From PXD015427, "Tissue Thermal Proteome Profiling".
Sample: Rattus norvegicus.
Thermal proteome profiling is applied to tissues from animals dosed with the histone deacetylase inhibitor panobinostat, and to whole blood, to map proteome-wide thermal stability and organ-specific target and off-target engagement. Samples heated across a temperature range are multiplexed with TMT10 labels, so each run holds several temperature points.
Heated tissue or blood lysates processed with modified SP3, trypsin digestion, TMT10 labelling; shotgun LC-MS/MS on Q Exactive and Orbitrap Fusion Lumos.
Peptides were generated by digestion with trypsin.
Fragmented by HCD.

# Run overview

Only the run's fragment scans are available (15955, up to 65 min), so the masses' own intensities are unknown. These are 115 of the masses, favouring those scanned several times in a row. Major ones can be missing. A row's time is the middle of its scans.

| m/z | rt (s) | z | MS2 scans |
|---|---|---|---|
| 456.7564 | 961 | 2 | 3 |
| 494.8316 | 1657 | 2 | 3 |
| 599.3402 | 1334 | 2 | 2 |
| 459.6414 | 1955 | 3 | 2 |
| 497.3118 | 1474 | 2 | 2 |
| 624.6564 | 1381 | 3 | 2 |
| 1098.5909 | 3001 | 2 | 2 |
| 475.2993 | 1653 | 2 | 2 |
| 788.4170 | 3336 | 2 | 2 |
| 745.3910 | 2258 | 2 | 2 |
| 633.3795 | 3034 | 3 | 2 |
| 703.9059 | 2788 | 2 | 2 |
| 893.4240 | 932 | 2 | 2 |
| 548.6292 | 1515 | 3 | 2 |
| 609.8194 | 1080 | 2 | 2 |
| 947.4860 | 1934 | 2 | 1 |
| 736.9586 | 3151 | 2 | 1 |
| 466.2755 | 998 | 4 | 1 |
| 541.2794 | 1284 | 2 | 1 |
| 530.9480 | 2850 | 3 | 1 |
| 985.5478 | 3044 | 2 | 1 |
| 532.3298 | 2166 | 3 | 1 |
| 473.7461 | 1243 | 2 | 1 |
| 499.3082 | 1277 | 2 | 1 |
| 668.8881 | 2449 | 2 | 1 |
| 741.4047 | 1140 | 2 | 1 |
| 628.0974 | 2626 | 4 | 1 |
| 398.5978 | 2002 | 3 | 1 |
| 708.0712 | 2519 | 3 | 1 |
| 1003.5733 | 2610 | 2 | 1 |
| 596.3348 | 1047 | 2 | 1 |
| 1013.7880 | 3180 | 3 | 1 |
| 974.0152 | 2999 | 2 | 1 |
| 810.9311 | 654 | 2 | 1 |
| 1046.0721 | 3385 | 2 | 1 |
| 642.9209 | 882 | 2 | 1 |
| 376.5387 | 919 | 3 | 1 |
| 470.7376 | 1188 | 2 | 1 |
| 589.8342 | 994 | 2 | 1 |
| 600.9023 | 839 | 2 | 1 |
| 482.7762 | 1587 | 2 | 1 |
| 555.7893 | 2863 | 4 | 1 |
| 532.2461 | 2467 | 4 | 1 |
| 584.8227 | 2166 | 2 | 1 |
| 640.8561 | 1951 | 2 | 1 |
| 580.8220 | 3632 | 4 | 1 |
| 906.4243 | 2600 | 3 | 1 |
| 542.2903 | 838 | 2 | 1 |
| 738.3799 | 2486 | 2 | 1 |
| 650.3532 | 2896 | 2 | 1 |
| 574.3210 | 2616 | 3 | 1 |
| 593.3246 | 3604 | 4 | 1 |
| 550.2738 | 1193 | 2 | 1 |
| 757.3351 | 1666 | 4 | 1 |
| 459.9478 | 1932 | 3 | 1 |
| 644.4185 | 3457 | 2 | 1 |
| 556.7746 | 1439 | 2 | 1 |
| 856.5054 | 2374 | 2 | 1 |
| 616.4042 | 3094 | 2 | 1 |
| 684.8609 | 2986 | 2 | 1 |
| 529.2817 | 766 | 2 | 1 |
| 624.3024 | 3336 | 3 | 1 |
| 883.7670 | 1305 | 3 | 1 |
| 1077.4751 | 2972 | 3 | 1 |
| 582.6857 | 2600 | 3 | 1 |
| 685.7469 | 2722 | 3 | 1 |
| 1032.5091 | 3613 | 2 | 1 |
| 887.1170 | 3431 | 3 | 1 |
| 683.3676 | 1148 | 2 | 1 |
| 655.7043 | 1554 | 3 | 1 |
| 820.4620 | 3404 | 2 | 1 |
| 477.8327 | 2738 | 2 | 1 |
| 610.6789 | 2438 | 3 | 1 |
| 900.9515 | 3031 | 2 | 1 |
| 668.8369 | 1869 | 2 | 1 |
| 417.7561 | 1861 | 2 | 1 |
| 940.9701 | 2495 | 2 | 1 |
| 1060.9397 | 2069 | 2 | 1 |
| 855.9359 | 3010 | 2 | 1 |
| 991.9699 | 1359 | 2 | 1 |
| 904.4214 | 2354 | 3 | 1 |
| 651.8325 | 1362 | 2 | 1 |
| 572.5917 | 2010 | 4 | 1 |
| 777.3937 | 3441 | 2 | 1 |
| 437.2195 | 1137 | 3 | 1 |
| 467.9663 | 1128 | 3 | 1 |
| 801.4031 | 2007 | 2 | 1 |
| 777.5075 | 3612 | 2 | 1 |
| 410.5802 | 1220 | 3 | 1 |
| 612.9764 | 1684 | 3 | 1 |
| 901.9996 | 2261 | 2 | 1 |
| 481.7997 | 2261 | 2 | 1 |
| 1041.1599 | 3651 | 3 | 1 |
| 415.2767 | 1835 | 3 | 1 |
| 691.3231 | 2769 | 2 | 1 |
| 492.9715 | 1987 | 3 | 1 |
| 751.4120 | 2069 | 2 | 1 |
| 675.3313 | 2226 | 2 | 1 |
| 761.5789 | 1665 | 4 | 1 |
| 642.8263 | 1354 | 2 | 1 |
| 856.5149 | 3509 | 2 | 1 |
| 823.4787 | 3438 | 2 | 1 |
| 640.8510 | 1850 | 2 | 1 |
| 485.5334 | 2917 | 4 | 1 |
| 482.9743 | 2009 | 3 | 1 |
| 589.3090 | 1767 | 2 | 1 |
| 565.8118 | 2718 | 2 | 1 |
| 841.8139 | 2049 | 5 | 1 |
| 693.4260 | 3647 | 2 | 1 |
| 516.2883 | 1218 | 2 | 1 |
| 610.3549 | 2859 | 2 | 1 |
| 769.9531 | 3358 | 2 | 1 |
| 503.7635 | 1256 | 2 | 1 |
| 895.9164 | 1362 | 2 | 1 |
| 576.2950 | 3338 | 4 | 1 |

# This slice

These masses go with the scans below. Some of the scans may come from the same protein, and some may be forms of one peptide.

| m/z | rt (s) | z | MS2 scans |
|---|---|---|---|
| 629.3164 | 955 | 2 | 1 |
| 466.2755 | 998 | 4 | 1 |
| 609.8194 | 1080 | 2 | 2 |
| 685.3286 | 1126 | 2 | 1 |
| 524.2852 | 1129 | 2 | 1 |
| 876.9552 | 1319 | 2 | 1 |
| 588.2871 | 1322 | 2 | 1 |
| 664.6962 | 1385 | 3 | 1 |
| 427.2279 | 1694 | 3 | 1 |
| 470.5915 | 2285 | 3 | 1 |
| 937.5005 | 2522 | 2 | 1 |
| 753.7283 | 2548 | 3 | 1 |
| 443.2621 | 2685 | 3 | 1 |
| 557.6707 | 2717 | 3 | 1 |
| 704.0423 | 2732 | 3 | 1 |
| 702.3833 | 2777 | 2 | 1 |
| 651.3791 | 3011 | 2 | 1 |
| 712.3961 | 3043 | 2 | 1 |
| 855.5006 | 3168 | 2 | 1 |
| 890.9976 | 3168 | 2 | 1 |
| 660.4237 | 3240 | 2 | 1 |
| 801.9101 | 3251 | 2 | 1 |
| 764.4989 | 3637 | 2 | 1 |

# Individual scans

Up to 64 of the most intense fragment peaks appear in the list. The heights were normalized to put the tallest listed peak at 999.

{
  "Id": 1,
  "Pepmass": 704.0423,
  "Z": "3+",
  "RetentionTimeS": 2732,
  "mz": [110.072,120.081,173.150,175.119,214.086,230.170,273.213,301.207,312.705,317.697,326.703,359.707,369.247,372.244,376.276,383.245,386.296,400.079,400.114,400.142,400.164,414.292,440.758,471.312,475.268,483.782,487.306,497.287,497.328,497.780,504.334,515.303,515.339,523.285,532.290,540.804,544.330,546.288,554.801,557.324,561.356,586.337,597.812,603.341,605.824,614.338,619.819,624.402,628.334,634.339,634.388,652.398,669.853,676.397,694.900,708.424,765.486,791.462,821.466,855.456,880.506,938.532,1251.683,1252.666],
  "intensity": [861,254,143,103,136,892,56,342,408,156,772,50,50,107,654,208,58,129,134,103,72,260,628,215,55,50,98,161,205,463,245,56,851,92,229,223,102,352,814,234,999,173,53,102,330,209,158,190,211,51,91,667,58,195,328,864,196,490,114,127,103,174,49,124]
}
Marked peaks: 376.276 y1 +K[TMT6plex], 504.334 y2 +Q, 561.356 y3 +G, 708.424 y4 +F, 855.456 y5 +M[Oxidation], 301.207 b1 +[TMT6plex]-A, 414.292 b2 +I, 515.339 b3 +T, 652.398 b4 +H, 326.703 b4^2+, 765.486 b5 +L, 383.245 b5^2+, 880.506 b6 +N[Deamidated], 440.758 b6^2+, 497.780 b7^2+ +N, 554.801 b8^2+ +N, 628.334 b9^2+ +F, 487.306 y2-17, 544.330 y3-17, 791.462 y5-64, 938.532 y6-64, 497.328 b3-18, 634.388 b4-18, 317.697 b4-18^2+, 546.288 b8-17^2+, 619.819 b9-17^2+, 273.213 a1, 386.296 a2, 624.402 a4, 110.072 H immonium, 120.081 F immonium, 230.170 whole tag
Call: [TMT6plex]-AITHLN[Deamidated]NNFM[Oxidation]FGQK[TMT6plex] (0.98)
Protein: Heterogeneous nuclear ribonucleoprotein L (Hnrnpl, F1LQ48)

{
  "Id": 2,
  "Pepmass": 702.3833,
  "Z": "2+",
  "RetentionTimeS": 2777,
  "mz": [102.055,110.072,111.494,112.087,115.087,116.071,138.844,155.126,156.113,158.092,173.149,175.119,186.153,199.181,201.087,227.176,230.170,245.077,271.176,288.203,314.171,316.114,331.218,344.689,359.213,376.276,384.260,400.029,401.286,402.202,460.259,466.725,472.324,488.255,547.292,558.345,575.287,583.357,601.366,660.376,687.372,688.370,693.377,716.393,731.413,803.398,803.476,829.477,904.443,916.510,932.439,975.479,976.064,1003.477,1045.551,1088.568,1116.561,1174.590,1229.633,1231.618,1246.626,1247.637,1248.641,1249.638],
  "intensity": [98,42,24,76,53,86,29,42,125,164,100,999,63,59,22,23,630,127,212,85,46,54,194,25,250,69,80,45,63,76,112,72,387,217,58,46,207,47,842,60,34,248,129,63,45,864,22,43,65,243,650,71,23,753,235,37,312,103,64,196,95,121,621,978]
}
Marked peaks: 175.119 y1 +R, 288.203 y2 +L, 401.286 y3 +L, 472.324 y4 +A, 601.366 y5 +E, 716.393 y6 +D, 829.477 y7 +L, 916.510 y8 +S, 1045.551 y9 +E, 359.213 b1 +[TMT6plex]-E, 488.255 b2 +E, 575.287 b3 +S, 688.370 b4 +L, 803.398 b5 +D, 932.439 b6 +E, 1003.477 b7 +A, 1116.561 b8 +L, 158.092 y1-17, 271.176 y2-17, 384.260 y3-17, 583.357 y5-18, 331.218 a1, 460.259 a2, 547.292 a3, 660.376 a4, 904.443 a6, 975.479 a7, 1088.568 a8, 693.377 precursor-18^2+, 199.181 int. LL-28, 201.087 int. EA, 227.176 int. LL, 245.077 int. DE, 314.171 int. EAL, 316.114 int. DEA, 102.055 E immonium, 112.087 R-17 immonium, 230.170 whole tag
Call: [TMT6plex]-EESLDEALLR (0.99)
Protein: Ubiquitin-like modifier activating enzyme 7 (Uba7, A0A8I6G652)

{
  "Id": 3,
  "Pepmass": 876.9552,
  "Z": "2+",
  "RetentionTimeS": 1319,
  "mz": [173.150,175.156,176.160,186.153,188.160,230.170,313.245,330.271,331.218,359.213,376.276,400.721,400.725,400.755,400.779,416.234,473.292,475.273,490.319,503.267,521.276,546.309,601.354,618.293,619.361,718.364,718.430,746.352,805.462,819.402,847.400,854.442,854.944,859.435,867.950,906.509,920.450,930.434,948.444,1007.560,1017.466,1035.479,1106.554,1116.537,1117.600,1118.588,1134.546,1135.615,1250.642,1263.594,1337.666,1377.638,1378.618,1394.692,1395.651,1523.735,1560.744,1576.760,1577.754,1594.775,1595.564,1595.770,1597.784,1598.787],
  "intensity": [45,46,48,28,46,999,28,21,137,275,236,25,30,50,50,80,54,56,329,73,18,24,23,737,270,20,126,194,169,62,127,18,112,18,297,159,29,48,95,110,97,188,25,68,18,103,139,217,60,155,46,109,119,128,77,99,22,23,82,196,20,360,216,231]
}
Marked peaks: 376.276 y1 +K[TMT6plex], 490.319 y2 +N, 619.361 y3 +E, 718.430 y4 +V, 805.462 y5 +S, 906.509 y6 +T, 1007.560 y7 +T, 1135.615 y8 +Q, 1250.642 y9 +D, 1337.666 y10 +S, 1394.692 y11 +G, 359.213 b1 +[TMT6plex]-E, 416.234 b2 +G, 503.267 b3 +S, 618.293 b4 +D, 746.352 b5 +Q, 847.400 b6 +T, 948.444 b7 +T, 1035.479 b8 +S, 1134.546 b9 +V, 1263.594 b10 +E, 1377.638 b11 +N, 473.292 y2-17, 601.354 y3-18, 1117.600 y8-18, 1118.588 y8-17, 930.434 b7-18, 1017.466 b8-18, 1116.537 b9-18, 331.218 a1, 475.273 a3, 819.402 a6, 920.450 a7, 1106.554 a9, 867.950 precursor-18^2+, 230.170 whole tag
Call: [TMT6plex]-EGSDQTTSVENK[TMT6plex] (0.99)
Protein: PHD finger protein 3 (Phf3, D3ZKI5)

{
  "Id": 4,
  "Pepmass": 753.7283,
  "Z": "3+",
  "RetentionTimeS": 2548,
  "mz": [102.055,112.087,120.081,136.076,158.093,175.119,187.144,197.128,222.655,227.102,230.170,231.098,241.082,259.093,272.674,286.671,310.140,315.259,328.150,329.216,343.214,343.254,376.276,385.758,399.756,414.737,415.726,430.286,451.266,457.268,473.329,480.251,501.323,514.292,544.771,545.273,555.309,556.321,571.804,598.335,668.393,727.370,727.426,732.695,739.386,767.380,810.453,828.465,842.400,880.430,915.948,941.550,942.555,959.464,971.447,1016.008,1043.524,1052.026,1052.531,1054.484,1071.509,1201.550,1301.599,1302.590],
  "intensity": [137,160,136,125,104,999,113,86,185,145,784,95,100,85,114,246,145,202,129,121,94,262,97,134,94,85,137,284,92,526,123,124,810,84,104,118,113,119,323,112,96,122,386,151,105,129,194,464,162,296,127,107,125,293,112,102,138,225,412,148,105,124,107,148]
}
Marked peaks: 175.119 y1 +R, 222.655 y3^2+ +LR, 415.726 y6^2+ +QEE, 480.251 y7^2+ +E, 544.771 y8^2+ +E, 343.254 b1 +[TMT6plex]-L, 430.286 b2 +S, 501.323 b3 +A, 828.465 b6 +PET, 941.550 b7 +L, 158.093 y1-17, 556.321 y4-17, 1071.509 y8-17, 1301.599 y10-17, 810.453 b6-18, 315.259 a1, 473.329 a3, 310.140 int. PET-18, 328.150 int. PET, 102.055 E immonium, 112.087 R-17 immonium, 230.170 whole tag, 545.273 y8^2+ M+1, 942.555 b7 M+1
Call: [TMT6plex]-LSAPETLTEEEQEELRR (0.99)
Protein: Tumor protein D52 (Tpd52, A0ABK0LBP7)

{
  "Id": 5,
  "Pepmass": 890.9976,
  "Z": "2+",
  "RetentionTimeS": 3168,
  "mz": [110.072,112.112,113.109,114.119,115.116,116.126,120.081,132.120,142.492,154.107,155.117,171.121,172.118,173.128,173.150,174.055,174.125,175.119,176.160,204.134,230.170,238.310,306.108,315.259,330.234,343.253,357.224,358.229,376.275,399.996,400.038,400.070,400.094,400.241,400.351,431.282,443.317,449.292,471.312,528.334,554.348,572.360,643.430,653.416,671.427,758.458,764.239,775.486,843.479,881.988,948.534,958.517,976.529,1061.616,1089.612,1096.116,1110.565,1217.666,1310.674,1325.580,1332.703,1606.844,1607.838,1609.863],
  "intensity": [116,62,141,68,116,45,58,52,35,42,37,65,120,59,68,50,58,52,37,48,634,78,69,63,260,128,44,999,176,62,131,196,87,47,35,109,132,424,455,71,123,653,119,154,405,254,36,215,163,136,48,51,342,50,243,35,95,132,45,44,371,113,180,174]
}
Marked peaks: no ion series assigned
Call: not identified

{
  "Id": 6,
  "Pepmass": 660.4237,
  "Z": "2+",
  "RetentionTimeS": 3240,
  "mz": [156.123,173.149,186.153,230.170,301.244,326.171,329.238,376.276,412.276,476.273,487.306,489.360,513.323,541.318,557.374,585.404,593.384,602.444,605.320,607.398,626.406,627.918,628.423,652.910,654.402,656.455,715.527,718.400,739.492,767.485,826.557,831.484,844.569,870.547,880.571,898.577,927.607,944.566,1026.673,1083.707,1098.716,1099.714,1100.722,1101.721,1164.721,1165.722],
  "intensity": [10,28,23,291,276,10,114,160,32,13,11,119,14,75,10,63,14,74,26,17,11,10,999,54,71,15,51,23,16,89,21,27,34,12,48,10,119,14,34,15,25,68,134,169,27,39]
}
Marked peaks: 376.276 y1 +K[TMT6plex], 489.360 y2 +L, 602.444 y3 +L, 715.527 y4 +L, 844.569 y5 +E, 329.238 b1 +[TMT6plex]-V, 476.273 b2 +M[Oxidation], 605.320 b3 +E, 718.400 b4 +L, 831.484 b5 +L, 944.566 b6 +L, 826.557 y5-18, 927.607 y6-64, 487.306 y6-18^2+, 412.276 b2-64, 541.318 b3-64, 654.402 b4-64, 767.485 b5-64, 880.571 b6-64, 301.244 a1, 628.423 precursor-64^2+, 230.170 whole tag
Call: [TMT6plex]-VM[Oxidation]ELLLK[TMT6plex] (0.95)
Protein: Ankyrin 1 (Ank1, A0ABK0LZJ1) (or a close relative)

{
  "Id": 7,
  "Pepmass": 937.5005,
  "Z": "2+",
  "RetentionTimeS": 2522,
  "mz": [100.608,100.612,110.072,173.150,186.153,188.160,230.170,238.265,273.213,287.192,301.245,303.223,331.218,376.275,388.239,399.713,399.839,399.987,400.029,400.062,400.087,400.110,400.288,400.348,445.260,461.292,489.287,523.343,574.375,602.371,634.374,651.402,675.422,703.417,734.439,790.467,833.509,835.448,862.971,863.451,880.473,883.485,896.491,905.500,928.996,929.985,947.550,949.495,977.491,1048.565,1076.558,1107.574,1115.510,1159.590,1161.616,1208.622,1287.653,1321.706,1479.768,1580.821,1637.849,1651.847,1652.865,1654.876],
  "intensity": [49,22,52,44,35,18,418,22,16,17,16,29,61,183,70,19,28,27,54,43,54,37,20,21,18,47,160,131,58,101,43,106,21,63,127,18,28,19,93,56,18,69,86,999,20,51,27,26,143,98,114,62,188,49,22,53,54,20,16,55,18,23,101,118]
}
Marked peaks: 376.275 y1 +K[TMT6plex], 523.343 y2 +F, 651.402 y3 +Q, 331.218 b1 +[TMT6plex]-T, 388.239 b2 +G, 489.287 b3 +T, 602.371 b4 +L, 703.417 b5 +T, 863.451 b6 +C[Carbamidomethyl], 977.491 b7 +N, 1076.558 b8 +V, 634.374 y3-17, 734.439 y4-64, 833.509 y5-64, 880.473 y5-17, 947.550 y6-64, 1107.574 y7-64, 1208.622 y8-64, 1321.706 y9-64, 1159.590 b9-64, 1287.653 b10-64, 303.223 a1, 461.292 a3, 574.375 a4, 675.422 a5, 835.448 a6, 949.495 a7, 1048.565 a8, 905.500 precursor-64^2+, 230.170 whole tag
Call: [TMT6plex]-TGTLTC[Carbamidomethyl]NVM[Oxidation]QFK[TMT6plex] (0.99)
Protein: Phospholipid-transporting ATPase (Atp8a1, A6JDA0)

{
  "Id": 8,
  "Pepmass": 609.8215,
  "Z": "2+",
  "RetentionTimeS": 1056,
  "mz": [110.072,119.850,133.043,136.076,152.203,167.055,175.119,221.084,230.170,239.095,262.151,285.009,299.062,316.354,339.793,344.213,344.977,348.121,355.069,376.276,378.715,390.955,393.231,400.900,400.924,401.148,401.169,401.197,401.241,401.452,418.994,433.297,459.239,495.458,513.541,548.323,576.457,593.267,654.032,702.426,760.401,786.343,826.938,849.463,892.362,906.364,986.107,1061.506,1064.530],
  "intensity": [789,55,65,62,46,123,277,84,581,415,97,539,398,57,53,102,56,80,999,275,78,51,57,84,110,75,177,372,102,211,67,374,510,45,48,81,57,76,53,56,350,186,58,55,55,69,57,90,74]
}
Marked peaks: 376.276 y1 +K[TMT6plex], 433.297 y2 +G, 548.323 y3 +D, 760.401 y5 +PD, 344.213 b1 +[TMT6plex]-N, 459.239 b2 +D, 786.343 b5 +PDD, 230.170 whole tag
Call: [TMT6plex]-NDPDDGK[TMT6plex] (0.95)
Protein: Embigin (Emb, O88775)

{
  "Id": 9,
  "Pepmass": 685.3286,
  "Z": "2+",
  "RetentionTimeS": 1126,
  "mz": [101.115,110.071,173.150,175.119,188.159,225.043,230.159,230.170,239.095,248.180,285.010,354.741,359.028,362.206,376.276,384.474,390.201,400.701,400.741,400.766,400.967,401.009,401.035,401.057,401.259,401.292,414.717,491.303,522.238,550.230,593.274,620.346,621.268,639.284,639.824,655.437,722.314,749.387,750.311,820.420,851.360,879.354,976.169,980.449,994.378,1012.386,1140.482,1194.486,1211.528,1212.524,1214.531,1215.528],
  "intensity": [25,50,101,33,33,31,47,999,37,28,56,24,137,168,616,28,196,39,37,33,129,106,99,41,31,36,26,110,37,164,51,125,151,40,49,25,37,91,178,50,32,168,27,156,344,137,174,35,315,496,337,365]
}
Marked peaks: 376.276 y1 +K[TMT6plex], 491.303 y2 +D, 620.346 y3 +E, 749.387 y4 +E, 820.420 y5 +A, 980.449 y6 +C[Carbamidomethyl], 390.201 b1 +[TMT6plex]-C[Carbamidomethyl], 550.230 b2 +C[Carbamidomethyl], 621.268 b3 +A, 750.311 b4 +E, 879.354 b5 +E, 994.378 b6 +D, 362.206 a1, 522.238 a2, 593.274 a3, 722.314 a4, 851.360 a5, 230.170 whole tag
Call: [TMT6plex]-C[Carbamidomethyl]C[Carbamidomethyl]AEEDK[TMT6plex] (0.99)
Protein: PHD finger protein 3 (Phf3, D3ZKI5)

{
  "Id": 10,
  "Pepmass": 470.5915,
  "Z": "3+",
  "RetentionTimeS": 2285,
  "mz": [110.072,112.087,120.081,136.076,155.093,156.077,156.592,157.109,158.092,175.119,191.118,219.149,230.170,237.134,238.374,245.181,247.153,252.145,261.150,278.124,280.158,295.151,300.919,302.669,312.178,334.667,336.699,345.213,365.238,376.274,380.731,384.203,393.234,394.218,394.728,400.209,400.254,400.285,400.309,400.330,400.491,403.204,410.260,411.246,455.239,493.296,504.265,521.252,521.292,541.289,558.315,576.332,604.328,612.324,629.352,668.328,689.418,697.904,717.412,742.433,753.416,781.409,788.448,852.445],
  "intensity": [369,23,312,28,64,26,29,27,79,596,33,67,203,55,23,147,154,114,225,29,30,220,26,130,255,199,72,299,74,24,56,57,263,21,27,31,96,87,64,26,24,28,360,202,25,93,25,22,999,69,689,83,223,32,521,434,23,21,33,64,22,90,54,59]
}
Marked peaks: 175.119 y1 +R, 312.178 y2 +H, 156.592 y2^2+, 411.246 y3 +V, 558.315 y4 +F, 629.352 y5 +A, 742.433 y6 +L, 393.234 b1 +[TMT6plex]-Y, 521.292 b2 +Q, 668.328 b3 +M[Oxidation], 781.409 b4 +L, 852.445 b5 +A, 157.109 y1-18, 158.092 y1-17, 295.151 y2-17, 394.218 y3-17, 541.289 y4-17, 612.324 y5-17, 504.265 b2-17, 604.328 b3-64, 717.412 b4-64, 788.448 b5-64, 365.238 a1, 493.296 a2, 753.416 a4, 237.134 int. VH, 384.203 int. FVH, 455.239 int. AFVH, 110.072 H immonium, 112.087 R-17 immonium, 120.081 F immonium, 136.076 Y immonium, 230.170 whole tag
Call: [TMT6plex]-YQM[Oxidation]LAFVHR (0.99)
Protein: ARF GTPase-activating protein GIT2 (Git2, Q66H91)

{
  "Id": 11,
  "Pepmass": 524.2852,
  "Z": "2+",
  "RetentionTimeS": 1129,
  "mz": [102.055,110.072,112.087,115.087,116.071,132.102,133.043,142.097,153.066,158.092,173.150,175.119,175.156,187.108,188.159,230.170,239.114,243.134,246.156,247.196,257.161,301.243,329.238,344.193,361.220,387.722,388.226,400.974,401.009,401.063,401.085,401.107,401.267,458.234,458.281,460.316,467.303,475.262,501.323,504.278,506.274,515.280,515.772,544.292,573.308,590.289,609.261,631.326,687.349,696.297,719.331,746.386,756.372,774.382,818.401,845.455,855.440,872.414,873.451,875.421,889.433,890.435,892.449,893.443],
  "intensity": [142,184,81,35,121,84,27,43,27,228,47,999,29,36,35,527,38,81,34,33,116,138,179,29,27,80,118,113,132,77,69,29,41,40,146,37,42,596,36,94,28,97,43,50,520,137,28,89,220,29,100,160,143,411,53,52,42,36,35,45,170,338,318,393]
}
Marked peaks: 175.119 y1 +R, 361.220 y3 +SV, 475.262 y4 +N, 590.289 y5 +D, 719.331 y6 +E, 329.238 b1 +[TMT6plex]-V, 458.281 b2 +E, 573.308 b3 +D, 687.349 b4 +N, 774.382 b5 +S, 873.451 b6 +V, 158.092 y1-17, 257.161 y2-17, 344.193 y3-17, 458.234 y4-17, 756.372 b5-18, 855.440 b6-18, 301.243 a1, 746.386 a5, 845.455 a6, 515.280 precursor-18^2+, 515.772 precursor-17^2+, 187.108 int. SV, 102.055 E immonium, 112.087 R-17 immonium, 230.170 whole tag
Call: [TMT6plex]-VEDNSVR (0.99)
Protein: PHD finger protein 3 (Phf3, D3ZKI5)

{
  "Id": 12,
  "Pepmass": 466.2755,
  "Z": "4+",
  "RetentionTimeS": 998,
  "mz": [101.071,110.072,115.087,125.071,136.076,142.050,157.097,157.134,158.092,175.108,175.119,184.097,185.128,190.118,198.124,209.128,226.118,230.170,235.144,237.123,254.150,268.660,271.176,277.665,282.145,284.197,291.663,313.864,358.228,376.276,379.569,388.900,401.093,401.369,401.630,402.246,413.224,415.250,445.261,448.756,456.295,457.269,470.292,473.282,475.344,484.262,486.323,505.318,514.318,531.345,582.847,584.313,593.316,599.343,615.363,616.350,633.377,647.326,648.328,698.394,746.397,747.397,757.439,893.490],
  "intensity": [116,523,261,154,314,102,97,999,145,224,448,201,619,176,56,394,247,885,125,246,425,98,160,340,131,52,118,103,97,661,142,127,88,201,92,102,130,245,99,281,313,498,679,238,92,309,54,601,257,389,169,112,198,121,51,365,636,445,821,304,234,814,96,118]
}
Marked peaks: 175.119 y1 +R, 402.246 y4 +GAV, 473.282 y5 +A, 698.394 y7 +PQ, 358.228 b1 +[TMT6plex]-Q, 445.261 b2 +S, 291.663 b3^2+ +H, 470.292 b4^2+ +K[TMT6plex], 313.864 b4^3+, 582.847 b6^2+ +PQ, 388.900 b6^3+, 158.092 y1-17, 584.313 y6-17, 101.071 Q immonium, 110.072 H immonium, 230.170 whole tag
Call: [TMT6plex]-QSHK[TMT6plex]PQPQAGAVR (0.99)
Protein: PHD finger protein 3 (Phf3, D3ZKI5)

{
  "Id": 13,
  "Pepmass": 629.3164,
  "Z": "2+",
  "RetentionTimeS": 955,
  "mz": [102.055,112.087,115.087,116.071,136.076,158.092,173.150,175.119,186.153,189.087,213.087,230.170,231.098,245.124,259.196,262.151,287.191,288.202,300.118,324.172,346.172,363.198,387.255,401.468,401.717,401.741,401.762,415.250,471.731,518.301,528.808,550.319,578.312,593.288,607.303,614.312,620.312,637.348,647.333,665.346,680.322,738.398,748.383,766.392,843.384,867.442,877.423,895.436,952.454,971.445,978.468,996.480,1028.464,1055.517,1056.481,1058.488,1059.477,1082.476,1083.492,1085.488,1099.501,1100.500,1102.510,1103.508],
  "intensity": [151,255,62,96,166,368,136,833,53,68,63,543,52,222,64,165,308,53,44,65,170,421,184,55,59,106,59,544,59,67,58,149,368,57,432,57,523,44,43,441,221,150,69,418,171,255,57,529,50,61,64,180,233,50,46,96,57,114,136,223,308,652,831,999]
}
Marked peaks: 175.119 y1 +R, 262.151 y2 +S, 363.198 y3 +T, 593.288 y5 +TE, 680.322 y6 +S, 843.384 y7 +Y, 971.445 y8 +Q, 287.191 b1 +[TMT6plex]-G, 415.250 b2 +Q, 578.312 b3 +Y, 665.346 b4 +S, 766.392 b5 +T, 895.436 b6 +E, 996.480 b7 +T, 158.092 y1-17, 245.124 y2-17, 346.172 y3-17, 647.333 b4-18, 748.383 b5-18, 877.423 b6-18, 978.468 b7-18, 259.196 a1, 387.255 a2, 550.319 a3, 637.348 a4, 738.398 a5, 867.442 a6, 620.312 precursor-18^2+, 189.087 int. ST, 213.087 int. TE-18, 231.098 int. TE, 102.055 E immonium, 112.087 R-17 immonium, 136.076 Y immonium, 230.170 whole tag
Call: [TMT6plex]-GQYSTETSR (0.99)
Protein: Sidekick cell adhesion molecule 1 (Sdk1, A0A8I6A427)

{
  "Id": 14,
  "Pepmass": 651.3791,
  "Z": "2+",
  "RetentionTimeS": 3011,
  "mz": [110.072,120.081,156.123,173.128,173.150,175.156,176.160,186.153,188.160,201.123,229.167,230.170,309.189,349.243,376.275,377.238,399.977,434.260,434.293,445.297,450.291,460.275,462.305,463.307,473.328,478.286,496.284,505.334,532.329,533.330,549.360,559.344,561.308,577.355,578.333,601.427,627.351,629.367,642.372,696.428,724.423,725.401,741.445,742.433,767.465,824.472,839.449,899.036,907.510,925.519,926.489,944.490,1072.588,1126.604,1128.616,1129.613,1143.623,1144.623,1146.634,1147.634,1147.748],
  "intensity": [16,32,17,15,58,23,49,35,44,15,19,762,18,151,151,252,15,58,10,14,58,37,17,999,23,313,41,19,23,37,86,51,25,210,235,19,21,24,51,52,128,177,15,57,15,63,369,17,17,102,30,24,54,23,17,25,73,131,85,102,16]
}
Marked peaks: 376.275 y1 +K[TMT6plex], 463.307 y2 +S, 578.333 y3 +N[Deamidated], 725.401 y4 +F, 824.472 y5 +V, 925.519 y6 +T, 377.238 b1 +[TMT6plex]-F, 478.286 b2 +T, 577.355 b3 +V, 724.423 b4 +F, 839.449 b5 +N[Deamidated], 926.489 b6 +S, 445.297 y2-18, 561.308 y3-17, 907.510 y6-18, 460.275 b2-18, 559.344 b3-18, 349.243 a1, 450.291 a2, 549.360 a3, 696.428 a4, 642.372 precursor-18^2+, 173.128 int. TV-28, 201.123 int. TV, 120.081 F immonium, 230.170 whole tag
Call: [TMT6plex]-FTVFN[Deamidated]SK[TMT6plex] (0.99)
Protein: Embigin (Emb, O88775)

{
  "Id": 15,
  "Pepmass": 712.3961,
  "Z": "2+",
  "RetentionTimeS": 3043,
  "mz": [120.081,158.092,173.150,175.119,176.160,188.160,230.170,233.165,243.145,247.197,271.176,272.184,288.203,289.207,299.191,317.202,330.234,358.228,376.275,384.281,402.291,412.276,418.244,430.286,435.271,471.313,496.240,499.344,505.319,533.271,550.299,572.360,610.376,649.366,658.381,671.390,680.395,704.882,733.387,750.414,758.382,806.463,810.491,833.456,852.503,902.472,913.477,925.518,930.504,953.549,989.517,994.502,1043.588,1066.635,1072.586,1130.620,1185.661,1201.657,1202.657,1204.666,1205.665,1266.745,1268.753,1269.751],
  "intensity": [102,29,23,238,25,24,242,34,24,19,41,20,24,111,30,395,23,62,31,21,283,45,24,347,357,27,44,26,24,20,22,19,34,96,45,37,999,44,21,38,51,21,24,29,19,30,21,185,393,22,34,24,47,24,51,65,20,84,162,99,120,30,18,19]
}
Marked peaks: 175.119 y1 +R, 288.203 y2 +I, 435.271 y3 +F, 550.299 y4 +D, 649.366 y5 +V, 750.414 y6 +T, 994.502 y8 +PM[Oxidation], 317.202 b1 +[TMT6plex]-S, 430.286 b2 +I, 989.517 b7, 158.092 y1-17, 271.176 y2-17, 418.244 y3-17, 533.271 y4-17, 733.387 y6-17, 833.456 y7-64, 930.504 y8-64, 1043.588 y9-64, 412.276 b2-18, 610.376 b4-64, 810.491 b6-64, 925.518 b7-64, 1072.586 b8-64, 289.207 a1, 402.291 a2, 499.344 a3, 680.395 precursor-64^2+, 120.081 F immonium, 230.170 whole tag
Call: [TMT6plex]-SIPM[Oxidation]TVDFIR (0.99)
Protein: Hypoxanthine-guanine phosphoribosyltransferase (Hprt1, P27605)
Another precursor seems to contribute: [TMT6plex]-QLTSFIEK[TMT6plex] (2+), giving 376.275 y1, 471.313 b2, 505.319 y2, 572.360 b3, 806.463 b5, 852.503 y5, 953.549 y6, 1066.635 y7

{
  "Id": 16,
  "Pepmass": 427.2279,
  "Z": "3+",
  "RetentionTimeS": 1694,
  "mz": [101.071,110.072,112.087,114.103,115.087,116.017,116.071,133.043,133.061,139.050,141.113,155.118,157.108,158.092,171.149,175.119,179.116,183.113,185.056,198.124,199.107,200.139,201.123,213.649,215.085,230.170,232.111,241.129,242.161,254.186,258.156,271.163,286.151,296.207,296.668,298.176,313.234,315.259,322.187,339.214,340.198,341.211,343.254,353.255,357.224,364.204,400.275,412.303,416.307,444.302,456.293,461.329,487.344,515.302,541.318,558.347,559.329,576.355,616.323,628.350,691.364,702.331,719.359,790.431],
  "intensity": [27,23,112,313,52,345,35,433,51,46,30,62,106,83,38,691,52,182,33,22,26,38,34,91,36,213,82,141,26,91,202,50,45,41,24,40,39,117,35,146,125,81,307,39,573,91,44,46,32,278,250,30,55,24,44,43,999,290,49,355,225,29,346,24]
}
Marked peaks: no ion series assigned
Call: no peptide assigned

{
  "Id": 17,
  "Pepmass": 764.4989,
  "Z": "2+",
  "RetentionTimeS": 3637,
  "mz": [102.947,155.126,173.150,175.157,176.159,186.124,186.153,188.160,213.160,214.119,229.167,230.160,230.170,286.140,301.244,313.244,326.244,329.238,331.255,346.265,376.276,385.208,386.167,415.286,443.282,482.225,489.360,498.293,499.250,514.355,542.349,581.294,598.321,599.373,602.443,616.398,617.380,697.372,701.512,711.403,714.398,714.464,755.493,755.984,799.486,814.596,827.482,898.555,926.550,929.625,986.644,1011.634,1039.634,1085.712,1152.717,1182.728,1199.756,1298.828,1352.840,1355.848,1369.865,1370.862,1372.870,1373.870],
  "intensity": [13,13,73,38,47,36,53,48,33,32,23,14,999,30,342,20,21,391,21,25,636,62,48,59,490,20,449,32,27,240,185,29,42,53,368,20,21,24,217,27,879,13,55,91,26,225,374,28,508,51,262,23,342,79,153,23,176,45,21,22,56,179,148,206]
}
Marked peaks: 376.276 y1 +K[TMT6plex], 489.360 y2 +I, 602.443 y3 +I, 701.512 y4 +V, 814.596 y5 +I, 929.625 y6 +D, 986.644 y7 +G, 1085.712 y8 +V, 1199.756 y9 +N, 329.238 b1 +[TMT6plex]-V, 443.282 b2 +N, 542.349 b3 +V, 599.373 b4 +G, 714.398 b5 +D, 827.482 b6 +I, 926.550 b7 +V, 1039.634 b8 +I, 1152.717 b9 +I, 1182.728 y9-17, 697.372 b5-17, 301.244 a1, 415.286 a2, 514.355 a3, 799.486 a6, 898.555 a7, 1011.634 a8, 755.493 precursor-18^2+, 755.984 precursor-17^2+, 186.124 int. NV-28, 213.160 int. IV, 214.119 int. NV, 286.140 int. GDI, 326.244 int. IVI, 385.208 int. VGDI, 386.167 int. NVGD, 230.170 whole tag
Call: [TMT6plex]-VNVGDIVIIK[TMT6plex] (0.99)
Protein: Phospholipid-transporting ATPase (Atp8a1, A6JDA0)

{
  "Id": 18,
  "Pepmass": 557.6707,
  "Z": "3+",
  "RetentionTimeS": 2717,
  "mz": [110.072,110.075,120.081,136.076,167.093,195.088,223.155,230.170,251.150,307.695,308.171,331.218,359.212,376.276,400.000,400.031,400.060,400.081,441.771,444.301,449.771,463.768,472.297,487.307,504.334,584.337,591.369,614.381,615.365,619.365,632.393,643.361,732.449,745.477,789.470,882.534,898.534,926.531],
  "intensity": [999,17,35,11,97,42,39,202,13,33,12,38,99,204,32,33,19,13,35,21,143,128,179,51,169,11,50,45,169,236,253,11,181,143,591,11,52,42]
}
Marked peaks: 376.276 y1 +K[TMT6plex], 504.334 y2 +Q, 632.393 y3 +Q, 745.477 y4 +I, 882.534 y5 +H, 441.771 y5^2+, 359.212 b1 +[TMT6plex]-E, 472.297 b2 +L, 619.365 b3 +F, 732.449 b4 +L, 789.470 b5 +G, 926.531 b6 +H, 463.768 b6^2+, 584.337 b8^2+ +IQ, 487.307 y2-17, 614.381 y3-18, 615.365 y3-17, 331.218 a1, 444.301 a2, 591.369 a3, 898.534 a6, 167.093 int. GH-28, 195.088 int. GH, 223.155 int. HI-28, 251.150 int. HI, 308.171 int. LGH, 110.072 H immonium, 120.081 F immonium, 230.170 whole tag
Call: [TMT6plex]-ELFLGHIQQK[TMT6plex] (0.99)
Protein: Complex I assembly factor ACAD9, mitochondrial (Acad9, B1WC61)

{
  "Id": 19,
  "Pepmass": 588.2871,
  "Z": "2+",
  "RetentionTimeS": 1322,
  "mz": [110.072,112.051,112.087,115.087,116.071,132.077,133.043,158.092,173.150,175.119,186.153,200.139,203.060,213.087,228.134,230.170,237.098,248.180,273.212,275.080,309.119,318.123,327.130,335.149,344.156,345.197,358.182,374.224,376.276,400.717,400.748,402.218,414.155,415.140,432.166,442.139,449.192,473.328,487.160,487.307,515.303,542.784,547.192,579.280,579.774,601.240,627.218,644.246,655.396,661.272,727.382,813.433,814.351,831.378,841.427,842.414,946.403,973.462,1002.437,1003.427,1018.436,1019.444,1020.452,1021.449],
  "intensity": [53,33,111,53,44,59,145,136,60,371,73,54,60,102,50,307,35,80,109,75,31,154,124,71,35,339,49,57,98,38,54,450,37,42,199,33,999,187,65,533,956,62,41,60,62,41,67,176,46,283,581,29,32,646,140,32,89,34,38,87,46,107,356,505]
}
Marked peaks: 175.119 y1 +R, 335.149 y2 +C[Carbamidomethyl], 449.192 y3 +N, 661.272 y5 +PD, 831.378 y7 +GL, 345.197 b1 +[TMT6plex]-D, 402.218 b2 +G, 515.303 b3 +L, 727.382 b5 +PD, 841.427 b6 +N, 158.092 y1-17, 318.123 y2-17, 432.166 y3-17, 547.192 y4-17, 644.246 y5-17, 814.351 y7-17, 374.224 a2, 487.307 a3, 813.433 a6, 579.280 precursor-18^2+, 579.774 precursor-17^2+, 213.087 int. PD, 275.080 int. NC[Carbamidomethyl], 327.130 int. PDN, 487.160 int. PDNC[Carbamidomethyl], 112.087 R-17 immonium, 133.043 C(cam) immonium, 230.170 whole tag
Call: [TMT6plex]-DGLPDNC[Carbamidomethyl]R (0.99)
Protein: Trafficking protein particle complex subunit 8 (Trappc8, F1M9W9)

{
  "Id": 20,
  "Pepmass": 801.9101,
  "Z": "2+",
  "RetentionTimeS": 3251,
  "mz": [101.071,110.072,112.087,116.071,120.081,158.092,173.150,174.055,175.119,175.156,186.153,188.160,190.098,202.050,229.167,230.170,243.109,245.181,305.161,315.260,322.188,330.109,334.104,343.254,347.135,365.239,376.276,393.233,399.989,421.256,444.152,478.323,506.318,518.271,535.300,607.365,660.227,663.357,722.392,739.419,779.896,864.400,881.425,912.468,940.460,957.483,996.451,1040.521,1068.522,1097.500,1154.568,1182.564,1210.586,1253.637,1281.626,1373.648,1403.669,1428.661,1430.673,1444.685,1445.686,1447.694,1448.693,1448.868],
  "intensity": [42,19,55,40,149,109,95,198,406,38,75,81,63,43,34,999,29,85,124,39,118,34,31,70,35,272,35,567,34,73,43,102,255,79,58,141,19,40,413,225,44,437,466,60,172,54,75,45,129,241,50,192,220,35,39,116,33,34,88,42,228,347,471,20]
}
Marked peaks: 175.119 y1 +R, 322.188 y2 +F, 421.256 y3 +V, 535.300 y4 +N, 663.357 y5 +Q, 881.425 y6 +W[Dioxidation], 996.451 y7 +D, 1097.500 y8 +T, 1210.586 y9 +I, 393.233 b1 +[TMT6plex]-Y, 506.318 b2 +I, 607.365 b3 +T, 722.392 b4 +D, 940.460 b5 +W[Dioxidation], 1068.522 b6 +Q, 1182.564 b7 +N, 1281.626 b8 +V, 158.092 y1-17, 305.161 y2-17, 518.271 y4-17, 864.400 y6-17, 365.239 a1, 478.323 a2, 912.468 a5, 1040.521 a6, 1154.568 a7, 1253.637 a8, 243.109 int. QN, 334.104 int. DW[Dioxidation], 347.135 int. W[Dioxidation]Q, 101.071 Q immonium, 112.087 R-17 immonium, 120.081 F immonium, 230.170 whole tag
Call: [TMT6plex]-YITDW[Dioxidation]QNVFR (0.90)
Protein: Programmed cell death protein 6 (Pdcd6, G3V7W1)

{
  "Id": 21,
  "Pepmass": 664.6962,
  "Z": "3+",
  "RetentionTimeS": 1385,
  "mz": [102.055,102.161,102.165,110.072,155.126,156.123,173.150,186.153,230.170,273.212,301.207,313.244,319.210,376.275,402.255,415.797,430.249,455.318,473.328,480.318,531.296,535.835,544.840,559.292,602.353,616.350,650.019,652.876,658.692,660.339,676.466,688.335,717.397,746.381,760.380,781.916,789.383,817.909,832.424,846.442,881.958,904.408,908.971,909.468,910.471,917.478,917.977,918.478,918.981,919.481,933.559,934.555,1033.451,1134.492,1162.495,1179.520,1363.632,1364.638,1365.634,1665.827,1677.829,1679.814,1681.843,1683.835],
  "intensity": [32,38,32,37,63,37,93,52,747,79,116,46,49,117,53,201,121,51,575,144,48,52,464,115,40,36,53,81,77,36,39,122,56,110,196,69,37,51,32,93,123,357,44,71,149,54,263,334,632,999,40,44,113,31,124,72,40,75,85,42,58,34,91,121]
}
Marked peaks: 376.275 y1 +K[TMT6plex], 473.328 y2 +P, 415.797 y3^2+ +K[TMT6plex], 480.318 y4^2+ +E, 544.840 y5^2+ +E, 602.353 y6^2+ +D, 652.876 y7^2+ +T, 717.397 y8^2+ +E, 781.916 y9^2+ +E, 846.442 y10^2+ +E, 301.207 b1 +[TMT6plex]-A, 430.249 b2 +E, 559.292 b3 +E, 688.335 b4 +E, 789.383 b5 +T, 904.408 b6 +D, 1033.451 b7 +E, 1162.495 b8 +E, 760.380 b9^2+ +K[TMT6plex], 455.318 y2-18, 535.835 y5-18^2+, 273.212 a1, 402.255 a2, 531.296 a3, 660.339 a4, 1134.492 a8, 658.692 precursor-18^3+, 616.350 int. EEK[TMT6plex], 102.055 E immonium, 230.170 whole tag
Call: [TMT6plex]-AEEETDEEK[TMT6plex]PK[TMT6plex] (0.99)
Protein: Ubiquitin carboxyl-terminal hydrolase 25 (Usp25, A0A8I5ZPF8)

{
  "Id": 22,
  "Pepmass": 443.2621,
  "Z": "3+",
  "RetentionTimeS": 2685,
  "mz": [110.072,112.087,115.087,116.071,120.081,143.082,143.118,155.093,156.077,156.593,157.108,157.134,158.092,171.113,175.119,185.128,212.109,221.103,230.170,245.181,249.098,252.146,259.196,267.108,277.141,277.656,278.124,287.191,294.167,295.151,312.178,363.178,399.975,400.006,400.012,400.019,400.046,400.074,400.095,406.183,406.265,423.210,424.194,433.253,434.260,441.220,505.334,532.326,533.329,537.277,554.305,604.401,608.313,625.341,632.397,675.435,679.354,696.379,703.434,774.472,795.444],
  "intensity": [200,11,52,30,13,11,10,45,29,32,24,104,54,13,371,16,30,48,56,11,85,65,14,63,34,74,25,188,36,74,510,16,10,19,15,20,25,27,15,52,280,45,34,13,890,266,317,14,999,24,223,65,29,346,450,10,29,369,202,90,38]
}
Marked peaks: 175.119 y1 +R, 312.178 y2 +H, 156.593 y2^2+, 441.220 y3 +E, 554.305 y4 +I, 277.656 y4^2+, 625.341 y5 +A, 696.379 y6 +A, 795.444 y7 +V, 287.191 b1 +[TMT6plex]-G, 434.260 b2 +F, 533.329 b3 +V, 632.397 b4 +V, 703.434 b5 +A, 774.472 b6 +A, 157.108 y1-18, 158.092 y1-17, 294.167 y2-18, 295.151 y2-17, 423.210 y3-18, 424.194 y3-17, 212.109 y3-18^2+, 537.277 y4-17, 608.313 y5-17, 679.354 y6-17, 259.196 a1, 406.265 a2, 505.334 a3, 604.401 a4, 675.435 a5, 115.087 int. AA-28, 143.082 int. AA, 143.118 int. VA-28, 157.134 int. AI-28, 171.113 int. VA, 185.128 int. AI, 249.098 int. EH-18, 267.108 int. EH, 110.072 H immonium, 112.087 R-17 immonium, 120.081 F immonium, 230.170 whole tag
Call: [TMT6plex]-GFVVAAIEHR (0.99)
Protein: Platelet-activating factor acetylhydrolase 2, cytoplasmic (Pafah2, P83006)

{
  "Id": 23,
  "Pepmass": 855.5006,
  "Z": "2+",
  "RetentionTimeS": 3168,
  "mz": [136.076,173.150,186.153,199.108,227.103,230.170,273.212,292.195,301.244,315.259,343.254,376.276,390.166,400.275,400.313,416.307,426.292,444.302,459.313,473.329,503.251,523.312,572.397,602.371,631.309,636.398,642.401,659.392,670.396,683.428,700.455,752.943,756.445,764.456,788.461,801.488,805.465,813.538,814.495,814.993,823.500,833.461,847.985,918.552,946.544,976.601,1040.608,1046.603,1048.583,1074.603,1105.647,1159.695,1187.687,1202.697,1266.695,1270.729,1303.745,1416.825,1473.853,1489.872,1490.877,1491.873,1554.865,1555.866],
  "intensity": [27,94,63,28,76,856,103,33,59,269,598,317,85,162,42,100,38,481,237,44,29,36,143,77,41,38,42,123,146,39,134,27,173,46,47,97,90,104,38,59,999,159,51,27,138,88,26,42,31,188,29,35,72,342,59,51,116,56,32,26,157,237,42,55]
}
Marked peaks: 376.276 y1 +K[TMT6plex], 523.312 y2 +M[Oxidation], 636.398 y3 +L, 764.456 y4 +Q, 1040.608 y6 +YL, 1266.695 y8 +PE, 343.254 b1 +[TMT6plex]-L, 444.302 b2 +T, 670.396 b4 +PE, 833.461 b5 +Y, 946.544 b6 +L, 1074.603 b7 +Q, 1187.687 b8 +L, 459.313 y2-64, 572.397 y3-64, 700.455 y4-64, 813.538 y5-64, 976.601 y6-64, 1105.647 y7-64, 1202.697 y8-64, 1303.745 y9-64, 426.292 b2-18, 1270.729 b9-64, 315.259 a1, 416.307 a2, 642.401 a4, 805.465 a5, 918.552 a6, 1046.603 a7, 1159.695 a8, 823.500 precursor-64^2+, 390.166 int. PEY, 503.251 int. PEYL, 631.309 int. PEYLQ, 136.076 Y immonium, 230.170 whole tag
Call: [TMT6plex]-LTPEYLQLM[Oxidation]K[TMT6plex] (0.99)
Protein: Erlin-2 (Erlin2, B5DEH2)

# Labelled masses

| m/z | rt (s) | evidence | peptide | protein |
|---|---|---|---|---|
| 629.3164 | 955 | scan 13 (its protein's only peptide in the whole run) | [TMT6plex]-GQYSTETSR | Sdk1 (rests on one peptide) |
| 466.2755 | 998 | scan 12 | [TMT6plex]-QSHK[TMT6plex]PQPQAGAVR | Phf3 |
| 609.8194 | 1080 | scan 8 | [TMT6plex]-NDPDDGK[TMT6plex] | Emb |
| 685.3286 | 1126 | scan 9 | [TMT6plex]-C[Carbamidomethyl]C[Carbamidomethyl]AEEDK[TMT6plex] | Phf3 |
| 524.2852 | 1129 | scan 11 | [TMT6plex]-VEDNSVR | Phf3 |
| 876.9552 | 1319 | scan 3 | [TMT6plex]-EGSDQTTSVENK[TMT6plex] | Phf3 |
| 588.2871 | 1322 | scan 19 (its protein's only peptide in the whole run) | [TMT6plex]-DGLPDNC[Carbamidomethyl]R | Trappc8 (rests on one peptide) |
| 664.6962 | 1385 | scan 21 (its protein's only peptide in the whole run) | [TMT6plex]-AEEETDEEK[TMT6plex]PK[TMT6plex] | Usp25 (rests on one peptide) |
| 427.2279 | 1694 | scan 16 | unlabelled | - |
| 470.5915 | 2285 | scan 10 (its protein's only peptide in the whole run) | [TMT6plex]-YQM[Oxidation]LAFVHR | Git2 (rests on one peptide) |
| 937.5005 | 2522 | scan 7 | [TMT6plex]-TGTLTC[Carbamidomethyl]NVM[Oxidation]QFK[TMT6plex] | Atp8a1 |
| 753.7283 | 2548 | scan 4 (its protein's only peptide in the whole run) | [TMT6plex]-LSAPETLTEEEQEELRR | Tpd52 (rests on one peptide) |
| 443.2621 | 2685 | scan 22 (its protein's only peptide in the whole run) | [TMT6plex]-GFVVAAIEHR | Pafah2 (rests on one peptide) |
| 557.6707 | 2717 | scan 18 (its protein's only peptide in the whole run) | [TMT6plex]-ELFLGHIQQK[TMT6plex] | Acad9 (rests on one peptide) |
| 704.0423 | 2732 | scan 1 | [TMT6plex]-AITHLN[Deamidated]NNFM[Oxidation]FGQK[TMT6plex] | Hnrnpl |
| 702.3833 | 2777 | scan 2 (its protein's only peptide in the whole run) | [TMT6plex]-EESLDEALLR | Uba7 (rests on one peptide) |
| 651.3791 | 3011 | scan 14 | [TMT6plex]-FTVFN[Deamidated]SK[TMT6plex] | Emb |
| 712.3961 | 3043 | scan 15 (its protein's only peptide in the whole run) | [TMT6plex]-SIPM[Oxidation]TVDFIR | Hprt1 (rests on one peptide) |
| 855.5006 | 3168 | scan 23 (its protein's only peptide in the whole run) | [TMT6plex]-LTPEYLQLM[Oxidation]K[TMT6plex] | Erlin2 (rests on one peptide) |
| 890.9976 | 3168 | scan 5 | unlabelled | - |
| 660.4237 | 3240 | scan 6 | [TMT6plex]-VM[Oxidation]ELLLK[TMT6plex] | Ank1 (or a close relative) |
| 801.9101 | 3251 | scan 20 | [TMT6plex]-YITDW[Dioxidation]QNVFR | Pdcd6 |
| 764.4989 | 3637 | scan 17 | [TMT6plex]-VNVGDIVIIK[TMT6plex] | Atp8a1 |

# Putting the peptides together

- Scans 3, 9, 11 and 12: 4 peptides of PHD finger protein 3 (Phf3, D3ZKI5). These scans cover residues 118-124, 605-617, 679-690 and 748-754 of its 2020 residues.
- Scans 7 and 17: 2 peptides of Phospholipid-transporting ATPase (Atp8a1, A6JDA0). These scans cover residues 151-160 and 411-422 of its 1088 residues.
- Scans 8 and 14: 2 peptides of Embigin (Emb, O88775). These scans cover residues 131-137 and 291-297 of its 328 residues.